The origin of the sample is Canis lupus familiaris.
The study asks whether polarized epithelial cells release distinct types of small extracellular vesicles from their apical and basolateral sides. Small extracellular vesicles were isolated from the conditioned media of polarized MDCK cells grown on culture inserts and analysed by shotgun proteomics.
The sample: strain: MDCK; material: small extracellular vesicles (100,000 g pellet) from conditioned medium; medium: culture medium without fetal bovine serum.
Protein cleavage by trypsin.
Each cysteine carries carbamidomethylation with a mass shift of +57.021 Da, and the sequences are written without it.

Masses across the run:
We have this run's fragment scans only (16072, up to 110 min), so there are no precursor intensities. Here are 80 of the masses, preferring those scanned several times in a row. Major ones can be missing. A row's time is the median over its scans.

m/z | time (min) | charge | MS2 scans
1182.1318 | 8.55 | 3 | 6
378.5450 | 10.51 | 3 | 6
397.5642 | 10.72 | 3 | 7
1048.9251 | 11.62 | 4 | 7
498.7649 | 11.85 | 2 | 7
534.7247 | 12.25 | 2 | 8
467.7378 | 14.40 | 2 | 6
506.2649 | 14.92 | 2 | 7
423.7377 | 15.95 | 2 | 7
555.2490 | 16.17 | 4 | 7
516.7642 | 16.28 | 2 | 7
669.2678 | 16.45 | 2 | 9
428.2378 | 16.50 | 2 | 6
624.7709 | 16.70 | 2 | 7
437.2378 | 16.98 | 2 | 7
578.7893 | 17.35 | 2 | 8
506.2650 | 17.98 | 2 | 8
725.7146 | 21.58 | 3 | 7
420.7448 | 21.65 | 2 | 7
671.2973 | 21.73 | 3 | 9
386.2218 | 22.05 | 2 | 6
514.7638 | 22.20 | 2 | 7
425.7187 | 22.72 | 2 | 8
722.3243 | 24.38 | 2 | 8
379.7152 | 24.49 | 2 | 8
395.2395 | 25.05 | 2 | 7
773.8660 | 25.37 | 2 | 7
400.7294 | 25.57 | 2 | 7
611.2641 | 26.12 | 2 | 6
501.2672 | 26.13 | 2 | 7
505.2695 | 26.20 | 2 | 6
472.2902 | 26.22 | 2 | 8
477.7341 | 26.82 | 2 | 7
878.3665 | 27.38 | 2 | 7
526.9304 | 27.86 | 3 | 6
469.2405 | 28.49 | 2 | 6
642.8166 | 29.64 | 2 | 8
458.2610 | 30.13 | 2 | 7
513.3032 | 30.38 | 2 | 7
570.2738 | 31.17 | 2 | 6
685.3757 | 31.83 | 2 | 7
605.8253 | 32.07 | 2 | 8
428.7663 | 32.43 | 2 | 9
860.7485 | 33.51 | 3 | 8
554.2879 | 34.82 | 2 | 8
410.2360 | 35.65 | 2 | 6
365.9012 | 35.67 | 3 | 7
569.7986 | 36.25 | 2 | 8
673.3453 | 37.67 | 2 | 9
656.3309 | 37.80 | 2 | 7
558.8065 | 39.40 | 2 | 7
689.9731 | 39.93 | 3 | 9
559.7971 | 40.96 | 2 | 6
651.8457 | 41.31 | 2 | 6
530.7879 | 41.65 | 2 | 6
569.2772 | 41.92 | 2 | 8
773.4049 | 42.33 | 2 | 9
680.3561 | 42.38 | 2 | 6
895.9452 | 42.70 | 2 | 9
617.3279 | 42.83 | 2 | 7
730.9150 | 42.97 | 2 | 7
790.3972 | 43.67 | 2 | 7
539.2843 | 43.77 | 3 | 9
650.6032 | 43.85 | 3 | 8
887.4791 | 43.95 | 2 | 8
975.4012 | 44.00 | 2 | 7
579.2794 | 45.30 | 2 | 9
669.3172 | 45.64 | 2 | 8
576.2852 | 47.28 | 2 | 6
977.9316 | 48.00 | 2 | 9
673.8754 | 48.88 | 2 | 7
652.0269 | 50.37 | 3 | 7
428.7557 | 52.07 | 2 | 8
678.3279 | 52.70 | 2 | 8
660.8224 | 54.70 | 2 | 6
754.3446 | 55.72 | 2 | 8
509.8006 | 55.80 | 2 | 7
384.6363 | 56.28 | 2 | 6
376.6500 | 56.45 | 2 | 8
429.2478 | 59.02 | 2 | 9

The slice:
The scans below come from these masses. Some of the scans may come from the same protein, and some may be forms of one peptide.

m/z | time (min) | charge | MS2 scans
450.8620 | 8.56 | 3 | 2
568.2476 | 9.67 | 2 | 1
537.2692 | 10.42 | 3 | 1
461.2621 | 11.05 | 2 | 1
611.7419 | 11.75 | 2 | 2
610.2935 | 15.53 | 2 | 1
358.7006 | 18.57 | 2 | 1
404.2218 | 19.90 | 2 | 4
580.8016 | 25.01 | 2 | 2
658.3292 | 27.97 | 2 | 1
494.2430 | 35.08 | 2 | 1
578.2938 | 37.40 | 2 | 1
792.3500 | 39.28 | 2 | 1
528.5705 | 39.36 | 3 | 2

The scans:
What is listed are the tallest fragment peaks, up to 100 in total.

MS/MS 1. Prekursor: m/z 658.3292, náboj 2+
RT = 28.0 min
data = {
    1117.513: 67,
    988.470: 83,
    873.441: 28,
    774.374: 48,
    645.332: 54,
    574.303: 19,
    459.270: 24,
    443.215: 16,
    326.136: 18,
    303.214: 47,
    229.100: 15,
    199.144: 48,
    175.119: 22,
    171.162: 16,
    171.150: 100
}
ID: VVEDVEADQVGR
Match confidence: almost certain
Protein: Semaphorin-4B (A0A8C0RB01)
Interpreted peaks:
* 171.150 = a2
* 175.119 = y1
* 199.144 = b2
* 443.215 = b4
* 459.270 = y4
* 645.332 = y6
* 774.374 = y7
* 873.441 = y8
* 988.470 = y9
* 1117.513 = y10

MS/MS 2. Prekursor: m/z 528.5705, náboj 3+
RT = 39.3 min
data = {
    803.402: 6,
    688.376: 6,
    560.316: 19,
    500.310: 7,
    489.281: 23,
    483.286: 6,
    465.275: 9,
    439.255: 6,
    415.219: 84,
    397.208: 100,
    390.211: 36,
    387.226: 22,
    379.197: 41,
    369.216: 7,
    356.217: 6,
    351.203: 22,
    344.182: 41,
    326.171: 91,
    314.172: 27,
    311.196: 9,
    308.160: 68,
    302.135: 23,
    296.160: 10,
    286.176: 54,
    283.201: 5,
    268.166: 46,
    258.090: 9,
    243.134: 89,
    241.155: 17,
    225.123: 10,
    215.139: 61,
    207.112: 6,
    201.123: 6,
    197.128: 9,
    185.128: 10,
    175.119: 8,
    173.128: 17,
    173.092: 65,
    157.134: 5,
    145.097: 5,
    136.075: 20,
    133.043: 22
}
ID: SLCPCYDQAVSQR
Match confidence: highly likely
Protein: Carbonic anhydrase (CA2, A0A8C0MM32)
Interpreted peaks:
* 133.043 = imm(C(cam))
* 136.075 = imm(Y)
* 173.128 = a2
* 175.119 = y1
* 201.123 = b2
* 390.211 = y3
* 489.281 = y4
* 560.316 = y5
* 688.376 = y6
* 803.402 = y7

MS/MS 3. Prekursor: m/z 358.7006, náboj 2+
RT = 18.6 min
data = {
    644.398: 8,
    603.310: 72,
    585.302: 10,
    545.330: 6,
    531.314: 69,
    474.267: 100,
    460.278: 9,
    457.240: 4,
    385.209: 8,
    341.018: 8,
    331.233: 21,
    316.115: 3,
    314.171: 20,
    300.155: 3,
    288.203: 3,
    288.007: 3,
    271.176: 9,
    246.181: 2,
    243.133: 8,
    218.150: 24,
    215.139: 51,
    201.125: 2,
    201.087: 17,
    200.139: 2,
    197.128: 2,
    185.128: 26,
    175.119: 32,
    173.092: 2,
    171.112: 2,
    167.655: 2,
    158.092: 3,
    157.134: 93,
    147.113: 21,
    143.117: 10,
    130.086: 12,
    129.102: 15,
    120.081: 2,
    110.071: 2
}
ID: LGDVNAK
Match confidence: more likely than not
Protein: KN motif and ankyrin repeat domain-containing protein 2 (KANK2, A0A8P0SLD5), if the peptide is right
Interpreted peaks:
* 129.102 = y1-H2O
* 130.086 = y1-NH3
* 143.117 = a2
* 147.113 = y1
* 171.112 = b2
* 200.139 = y2-H2O
* 201.125 = y2-NH3
* 218.150 = y2
* 385.209 = b4
* 585.302 = y6-H2O
* 603.310 = y6

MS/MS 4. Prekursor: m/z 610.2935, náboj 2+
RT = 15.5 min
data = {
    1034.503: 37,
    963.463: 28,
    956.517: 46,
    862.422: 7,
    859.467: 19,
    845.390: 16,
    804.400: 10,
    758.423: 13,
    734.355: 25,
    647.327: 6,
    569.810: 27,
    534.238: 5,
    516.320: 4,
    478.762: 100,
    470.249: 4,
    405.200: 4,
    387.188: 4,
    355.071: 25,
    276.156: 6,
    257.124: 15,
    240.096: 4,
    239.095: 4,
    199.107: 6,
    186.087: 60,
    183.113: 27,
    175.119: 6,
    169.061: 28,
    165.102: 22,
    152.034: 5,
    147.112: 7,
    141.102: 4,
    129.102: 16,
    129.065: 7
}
ID: GQATQSLEEEK
Match confidence: almost certain
Protein: Zinc finger FYVE-type containing 19 (ZFYVE19, A0A8I3SBX7)
Interpreted peaks:
* 129.102 = y1-H2O
* 147.112 = y1
* 169.061 = b2-NH3
* 186.087 = b2
* 240.096 = b3-NH3
* 257.124 = b3
* 276.156 = y2
* 387.188 = y3-H2O
* 405.200 = y3
* 534.238 = y4
* 647.327 = y5
* 734.355 = y6
* 845.390 = y7-NH3
* 862.422 = y7
* 963.463 = y8
* 1034.503 = y9

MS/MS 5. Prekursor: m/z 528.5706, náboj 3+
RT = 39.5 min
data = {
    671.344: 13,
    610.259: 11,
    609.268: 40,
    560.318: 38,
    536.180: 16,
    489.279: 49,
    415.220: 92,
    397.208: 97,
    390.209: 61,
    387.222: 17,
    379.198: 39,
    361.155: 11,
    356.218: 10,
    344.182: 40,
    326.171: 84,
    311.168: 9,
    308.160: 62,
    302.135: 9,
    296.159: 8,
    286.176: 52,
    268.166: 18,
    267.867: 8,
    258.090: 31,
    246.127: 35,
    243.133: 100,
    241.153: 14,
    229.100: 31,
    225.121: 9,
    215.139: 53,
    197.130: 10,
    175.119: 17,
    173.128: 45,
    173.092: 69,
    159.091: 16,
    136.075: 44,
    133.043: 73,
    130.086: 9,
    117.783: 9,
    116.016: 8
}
The same precursor as scan 2 and at about the same time. Recurring here: scan 2's y1, y3, y4 and y5.
ID: SLCPCYDQAVSQR
Match confidence: highly likely
Protein: Carbonic anhydrase (CA2, A0A8C0MM32)
Interpreted peaks:
* 133.043 = imm(C(cam))
* 136.075 = imm(Y)
* 173.128 = a2
* 175.119 = y1
* 361.155 = b3
* 390.209 = y3
* 489.279 = y4
* 536.180 = int. PCYD
* 560.318 = y5
* 671.344 = y6-NH3

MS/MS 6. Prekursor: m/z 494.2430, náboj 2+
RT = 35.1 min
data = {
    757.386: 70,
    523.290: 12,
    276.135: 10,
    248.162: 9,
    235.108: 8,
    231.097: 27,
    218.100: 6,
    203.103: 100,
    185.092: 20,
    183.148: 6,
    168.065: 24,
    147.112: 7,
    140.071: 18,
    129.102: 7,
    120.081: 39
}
ID: TESFFQTK
Match confidence: almost certain
Protein: Acylamino-acid-releasing enzyme (APEH, A0A8P0TL45)
Interpreted peaks:
* 120.081 = imm(F)
* 129.102 = y1-H2O
* 147.112 = y1
* 203.103 = a2
* 231.097 = b2
* 235.108 = int. SF
* 248.162 = y2
* 276.135 = int. FQ
* 523.290 = y4
* 757.386 = y6

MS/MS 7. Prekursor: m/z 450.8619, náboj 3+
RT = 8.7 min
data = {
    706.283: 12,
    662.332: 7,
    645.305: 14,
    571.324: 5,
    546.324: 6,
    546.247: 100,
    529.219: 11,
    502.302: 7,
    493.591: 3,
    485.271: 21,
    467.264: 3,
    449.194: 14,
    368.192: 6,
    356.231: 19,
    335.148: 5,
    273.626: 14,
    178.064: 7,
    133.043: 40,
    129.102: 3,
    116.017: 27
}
ID: KGAVECCPNCR
Match confidence: almost certain
Protein: DnaJ homolog subfamily A member 1 (DNAJA1, A0A8I3P0A2)
Interpreted peaks:
* 133.043 = imm(C(cam))
* 273.626 = y4^2+
* 335.148 = y2
* 356.231 = b4
* 449.194 = y3
* 467.264 = b5-H2O
* 485.271 = b5
* 529.219 = y4-NH3
* 546.247 = y4
* 645.305 = b6
* 706.283 = y5

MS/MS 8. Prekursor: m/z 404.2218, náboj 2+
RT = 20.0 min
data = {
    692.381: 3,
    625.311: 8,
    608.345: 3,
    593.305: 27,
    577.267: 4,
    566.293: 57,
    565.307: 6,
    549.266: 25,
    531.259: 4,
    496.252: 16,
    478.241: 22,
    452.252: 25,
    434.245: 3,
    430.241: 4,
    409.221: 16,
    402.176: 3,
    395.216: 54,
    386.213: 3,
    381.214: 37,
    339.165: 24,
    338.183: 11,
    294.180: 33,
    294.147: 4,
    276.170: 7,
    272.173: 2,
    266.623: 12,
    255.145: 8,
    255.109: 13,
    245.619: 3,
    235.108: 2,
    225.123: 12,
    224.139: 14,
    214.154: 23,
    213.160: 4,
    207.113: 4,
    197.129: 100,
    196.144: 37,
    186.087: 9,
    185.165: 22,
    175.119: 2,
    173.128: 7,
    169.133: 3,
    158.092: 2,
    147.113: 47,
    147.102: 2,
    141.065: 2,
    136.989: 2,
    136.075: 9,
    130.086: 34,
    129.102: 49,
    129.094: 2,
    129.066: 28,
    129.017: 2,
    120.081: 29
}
ID: QINASFK
Match confidence: almost certain
Protein: Carbonic anhydrase (CA2, A0A8C0MM32)
Interpreted peaks:
* 120.081 = imm(F)
* 129.102 = y1-H2O
* 130.086 = y1-NH3
* 147.113 = y1
* 158.092 = int. NA-CO
* 186.087 = int. NA
* 207.113 = int. SF-CO
* 214.154 = a2
* 224.139 = b2-H2O
* 225.123 = b2-NH3
* 235.108 = int. SF
* 276.170 = y2-H2O
* 294.180 = y2
* 338.183 = b3-H2O
* 339.165 = b3-NH3
* 381.214 = y3
* 395.216 = precursor-H2O^2+
* 409.221 = b4-H2O
* 434.245 = y4-H2O
* 452.252 = y4
* 496.252 = b5-H2O
* 549.266 = y5-NH3
* 566.293 = y5

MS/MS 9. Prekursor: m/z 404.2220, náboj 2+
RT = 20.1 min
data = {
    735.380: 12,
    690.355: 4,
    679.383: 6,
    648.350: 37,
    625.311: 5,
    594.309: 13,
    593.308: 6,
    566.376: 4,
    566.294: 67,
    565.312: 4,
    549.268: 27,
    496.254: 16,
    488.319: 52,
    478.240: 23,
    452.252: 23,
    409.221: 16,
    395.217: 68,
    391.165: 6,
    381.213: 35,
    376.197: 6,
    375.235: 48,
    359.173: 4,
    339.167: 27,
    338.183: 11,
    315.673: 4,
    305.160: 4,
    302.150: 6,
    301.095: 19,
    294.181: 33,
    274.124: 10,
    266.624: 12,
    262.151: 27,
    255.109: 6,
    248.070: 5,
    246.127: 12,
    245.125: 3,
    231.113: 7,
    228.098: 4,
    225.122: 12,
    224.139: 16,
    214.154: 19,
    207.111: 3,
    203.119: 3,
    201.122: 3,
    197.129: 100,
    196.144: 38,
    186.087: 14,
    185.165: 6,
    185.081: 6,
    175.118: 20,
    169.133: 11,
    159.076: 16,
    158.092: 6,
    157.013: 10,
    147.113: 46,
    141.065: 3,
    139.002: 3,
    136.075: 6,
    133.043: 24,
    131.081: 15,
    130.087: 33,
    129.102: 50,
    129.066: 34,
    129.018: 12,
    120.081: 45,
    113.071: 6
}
Same precursor as scan 8 and at about the same time. The peaks in common include that scan's y1, y2, y3, y4 and y5.
ID: QINASFK
Match confidence: almost certain
Protein: Carbonic anhydrase (CA2, A0A8C0MM32)
Interpreted peaks:
* 120.081 = imm(F)
* 129.102 = y1-H2O
* 130.087 = y1-NH3
* 131.081 = int. AS-CO
* 141.065 = int. AS-H2O
* 147.113 = y1
* 158.092 = int. NA-CO
* 159.076 = int. AS
* 186.087 = int. NA
* 214.154 = a2
* 224.139 = b2-H2O
* 225.122 = b2-NH3
* 294.181 = y2
* 338.183 = b3-H2O
* 339.167 = b3-NH3
* 381.213 = y3
* 395.217 = precursor-H2O^2+
* 409.221 = b4-H2O
* 452.252 = y4
* 496.254 = b5-H2O
* 549.268 = y5-NH3
* 566.294 = y5
* 679.383 = y6

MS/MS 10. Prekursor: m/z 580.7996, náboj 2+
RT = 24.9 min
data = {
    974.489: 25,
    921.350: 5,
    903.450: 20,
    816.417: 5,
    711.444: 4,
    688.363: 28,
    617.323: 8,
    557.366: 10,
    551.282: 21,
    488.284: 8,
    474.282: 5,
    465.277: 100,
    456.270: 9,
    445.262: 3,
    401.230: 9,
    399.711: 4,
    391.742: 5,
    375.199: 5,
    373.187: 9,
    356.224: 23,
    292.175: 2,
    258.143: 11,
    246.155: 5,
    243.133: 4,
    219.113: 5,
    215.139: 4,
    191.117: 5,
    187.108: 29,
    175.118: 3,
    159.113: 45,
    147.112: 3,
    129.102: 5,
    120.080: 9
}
ID: SVASQAEIEAR
Match confidence: almost certain
Protein: Zinc finger FYVE-type containing 19 (ZFYVE19, A0A8I3SBX7)
Interpreted peaks:
* 159.113 = a2
* 175.118 = y1
* 187.108 = b2
* 215.139 = int. EI-CO
* 243.133 = int. EI
* 246.155 = y2
* 258.143 = b3
* 375.199 = y3
* 399.711 = y7-H2O^2+
* 488.284 = y4
* 617.323 = y5
* 688.363 = y6
* 816.417 = y7
* 903.450 = y8
* 974.489 = y9

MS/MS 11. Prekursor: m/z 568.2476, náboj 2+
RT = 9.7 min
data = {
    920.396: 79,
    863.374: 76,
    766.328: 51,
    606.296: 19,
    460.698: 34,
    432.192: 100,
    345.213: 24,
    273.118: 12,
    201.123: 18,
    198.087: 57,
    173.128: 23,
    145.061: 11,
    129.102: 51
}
ID: GSAGPCCTPTK
Match confidence: almost certain
Protein: Growth/differentiation factor 11 (GDF11, A0A8C0NA37)
Interpreted peaks:
* 129.102 = y1-H2O
* 145.061 = b2
* 198.087 = b3-H2O
* 273.118 = b4
* 345.213 = y3
* 432.192 = y7^2+
* 460.698 = y8^2+
* 606.296 = y5
* 766.328 = y6
* 863.374 = y7
* 920.396 = y8

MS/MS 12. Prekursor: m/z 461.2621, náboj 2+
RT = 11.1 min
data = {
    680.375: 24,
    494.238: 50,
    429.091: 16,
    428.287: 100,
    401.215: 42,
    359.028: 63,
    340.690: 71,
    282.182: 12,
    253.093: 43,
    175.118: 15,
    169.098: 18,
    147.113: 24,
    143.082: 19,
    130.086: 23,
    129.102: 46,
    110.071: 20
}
ID: AAVHDPALK
Match confidence: almost certain
Protein: Carbonic anhydrase (CA2, A0A8C0MM32)
Interpreted peaks:
* 110.071 = imm(H)
* 129.102 = y1-H2O
* 130.086 = y1-NH3
* 143.082 = b2
* 147.113 = y1
* 169.098 = int. PA
* 253.093 = int. HD
* 282.182 = int. PAL
* 340.690 = y6^2+
* 428.287 = y4
* 494.238 = b5
* 680.375 = y6

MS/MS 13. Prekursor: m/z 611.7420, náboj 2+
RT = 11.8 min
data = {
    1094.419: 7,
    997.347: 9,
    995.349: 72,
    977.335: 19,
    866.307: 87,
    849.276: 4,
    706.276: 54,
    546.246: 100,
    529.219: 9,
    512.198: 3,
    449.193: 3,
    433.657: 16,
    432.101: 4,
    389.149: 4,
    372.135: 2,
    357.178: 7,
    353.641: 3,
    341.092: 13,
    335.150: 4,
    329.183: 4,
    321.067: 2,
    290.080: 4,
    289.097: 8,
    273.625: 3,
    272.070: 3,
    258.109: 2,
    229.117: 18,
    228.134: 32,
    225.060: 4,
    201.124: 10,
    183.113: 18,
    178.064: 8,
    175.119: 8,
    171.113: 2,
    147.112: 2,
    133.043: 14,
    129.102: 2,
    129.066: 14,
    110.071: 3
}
Relative to scan 7, this peptide measures about 128.09 Da lighter. Recurring here: that scan's y2, y3, y4 and y5. Moved by the same mass: that scan's b4 to 228.134 (b3 here), b5 to 357.178 (b4 here).
ID: GAVECCPNCR
Match confidence: almost certain
Protein: DnaJ homolog subfamily A member 1 (DNAJA1, A0A8I3P0A2)
Interpreted peaks:
* 129.066 = b2
* 133.043 = imm(C(cam))
* 171.113 = int. AV
* 175.119 = y1
* 201.124 = int. VE-CO
* 228.134 = b3
* 229.117 = int. VE
* 272.070 = int. EC-H2O
* 290.080 = int. EC
* 321.067 = int. CC
* 329.183 = a4
* 335.150 = y2
* 353.641 = y5^2+
* 357.178 = b4
* 372.135 = int. CPN
* 389.149 = int. VEC
* 433.657 = y6^2+
* 449.193 = y3
* 529.219 = y4-NH3
* 546.246 = y4
* 706.276 = y5
* 849.276 = y6-NH3
* 866.307 = y6
* 977.335 = y7-H2O
* 995.349 = y7
* 1094.419 = y8

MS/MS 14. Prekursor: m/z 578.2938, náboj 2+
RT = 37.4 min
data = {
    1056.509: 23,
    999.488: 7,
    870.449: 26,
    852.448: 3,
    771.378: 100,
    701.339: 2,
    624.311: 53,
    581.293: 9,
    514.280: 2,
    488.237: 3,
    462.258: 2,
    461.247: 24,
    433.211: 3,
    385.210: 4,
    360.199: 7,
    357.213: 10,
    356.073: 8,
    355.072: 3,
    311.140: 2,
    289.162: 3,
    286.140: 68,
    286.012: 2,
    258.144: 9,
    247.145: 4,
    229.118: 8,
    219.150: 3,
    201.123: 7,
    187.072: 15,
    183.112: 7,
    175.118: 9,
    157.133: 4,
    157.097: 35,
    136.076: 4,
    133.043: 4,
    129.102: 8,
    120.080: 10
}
ID: VGEVFYTANR
Match confidence: almost certain
Protein: Choline transporter-like protein (SLC44A4, A0A8I3NPI6)
Interpreted peaks:
* 120.080 = imm(F)
* 129.102 = a2
* 136.076 = imm(Y)
* 157.097 = b2
* 175.118 = y1
* 187.072 = int. GE
* 201.123 = int. EV-CO
* 219.150 = int. VF-CO
* 229.118 = int. EV
* 247.145 = int. VF
* 258.144 = a3
* 286.140 = b3
* 289.162 = y2
* 311.140 = int. FY
* 357.213 = a4
* 360.199 = y3
* 385.210 = b4
* 433.211 = int. GEVF
* 461.247 = y4
* 624.311 = y5
* 771.378 = y6
* 870.449 = y7
* 999.488 = y8
* 1056.509 = y9

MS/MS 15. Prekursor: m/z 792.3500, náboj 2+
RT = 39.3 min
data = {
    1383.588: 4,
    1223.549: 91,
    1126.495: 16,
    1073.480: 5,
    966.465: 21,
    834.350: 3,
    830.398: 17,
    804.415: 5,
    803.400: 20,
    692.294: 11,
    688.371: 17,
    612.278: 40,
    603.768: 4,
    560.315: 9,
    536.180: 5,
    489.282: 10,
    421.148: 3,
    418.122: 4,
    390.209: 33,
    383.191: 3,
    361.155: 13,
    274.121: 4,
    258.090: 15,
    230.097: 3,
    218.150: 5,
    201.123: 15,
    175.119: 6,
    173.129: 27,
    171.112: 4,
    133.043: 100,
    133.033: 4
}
Same neutral mass as scan 2, in a different charge state and at about the same time. Shared peaks include scan 2's b2, y1, y3, y4, y5, y6 and y7.
ID: SLCPCYDQAVSQR
Match confidence: almost certain
Protein: Carbonic anhydrase (CA2, A0A8C0MM32)
Interpreted peaks:
* 133.043 = imm(C(cam))
* 171.112 = int. AV
* 173.129 = a2
* 175.119 = y1
* 201.123 = b2
* 230.097 = int. CP-CO
* 258.090 = int. CP
* 274.121 = int. LC
* 361.155 = b3
* 390.209 = y3
* 418.122 = int. CPC
* 489.282 = y4
* 536.180 = int. PCYD
* 560.315 = y5
* 603.768 = y10-NH3^2+
* 612.278 = y10^2+
* 688.371 = y6
* 692.294 = y11^2+
* 803.400 = y7
* 966.465 = y8
* 1126.495 = y9
* 1223.549 = y10
* 1383.588 = y11

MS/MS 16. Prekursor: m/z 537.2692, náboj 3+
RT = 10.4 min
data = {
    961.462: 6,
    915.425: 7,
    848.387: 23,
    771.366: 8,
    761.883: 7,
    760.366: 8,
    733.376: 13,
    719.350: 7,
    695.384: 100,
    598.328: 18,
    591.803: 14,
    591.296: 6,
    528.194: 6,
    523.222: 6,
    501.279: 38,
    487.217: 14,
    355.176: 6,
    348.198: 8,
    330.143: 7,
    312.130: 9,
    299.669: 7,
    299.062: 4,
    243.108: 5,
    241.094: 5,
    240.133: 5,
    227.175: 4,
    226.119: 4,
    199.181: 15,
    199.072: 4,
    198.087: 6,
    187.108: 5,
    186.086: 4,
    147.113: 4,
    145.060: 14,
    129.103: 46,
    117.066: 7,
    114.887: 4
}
ID: SGGGAVGGEKDPPPAGTR
Match confidence: highly likely
Protein: Galactosylgalactosylxylosylprotein 3-beta-glucuronosyltransferase (B3GAT3, A0A8C0T8N5)
Interpreted peaks:
* 117.066 = a2
* 145.060 = b2
* 186.086 = int. GGA
* 226.119 = int. PAG
* 241.094 = b4-H2O
* 243.108 = int. GGGA
* 299.669 = y6^2+
* 312.130 = b5-H2O
* 330.143 = b5
* 348.198 = y7^2+
* 501.279 = y5
* 591.296 = y12^2+
* 598.328 = y6
* 695.384 = y7
* 733.376 = y16^2+
* 761.883 = y17^2+
* 915.425 = b11

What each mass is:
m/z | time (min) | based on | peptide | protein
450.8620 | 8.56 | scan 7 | KGAVECCPNCR | DNAJA1
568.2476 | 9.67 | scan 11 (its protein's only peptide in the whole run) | GSAGPCCTPTK | GDF11 (rests on one peptide)
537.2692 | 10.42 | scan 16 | SGGGAVGGEKDPPPAGTR | B3GAT3
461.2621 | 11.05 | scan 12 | AAVHDPALK | CA2
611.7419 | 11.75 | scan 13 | GAVECCPNCR | DNAJA1
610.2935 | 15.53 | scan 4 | GQATQSLEEEK | ZFYVE19
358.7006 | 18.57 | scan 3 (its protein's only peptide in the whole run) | LGDVNAK (uncertain) | KANK2, if the peptide is right (rests on one peptide)
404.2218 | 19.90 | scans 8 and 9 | QINASFK | CA2
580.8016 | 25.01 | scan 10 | SVASQAEIEAR | ZFYVE19
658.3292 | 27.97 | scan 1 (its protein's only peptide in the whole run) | VVEDVEADQVGR | Semaphorin-4B (A0A8C0RB01) (rests on one peptide)
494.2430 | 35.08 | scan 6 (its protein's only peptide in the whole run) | TESFFQTK | APEH (rests on one peptide)
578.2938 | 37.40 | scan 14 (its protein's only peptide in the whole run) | VGEVFYTANR | SLC44A4 (rests on one peptide)
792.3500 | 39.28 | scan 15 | SLCPCYDQAVSQR | CA2
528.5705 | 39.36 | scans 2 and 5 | SLCPCYDQAVSQR | CA2

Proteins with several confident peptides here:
- Scans 2, 5, 8, 9, 12 and 15: 3 peptides of Carbonic anhydrase (CA2, A0A8C0MM32). These scans cover residues 75-96 and 292-298 of its 298 residues.
- Scans 4 and 10: 2 peptides of Zinc finger FYVE-type containing 19 (ZFYVE19, A0A8I3SBX7). These scans cover residues 165-175 and 270-280 of its 446 residues.
- Scans 7 and 13: 2 peptides of DnaJ homolog subfamily A member 1 (DNAJA1, A0A8I3P0A2). These scans cover residues 147-157 of its 400 residues.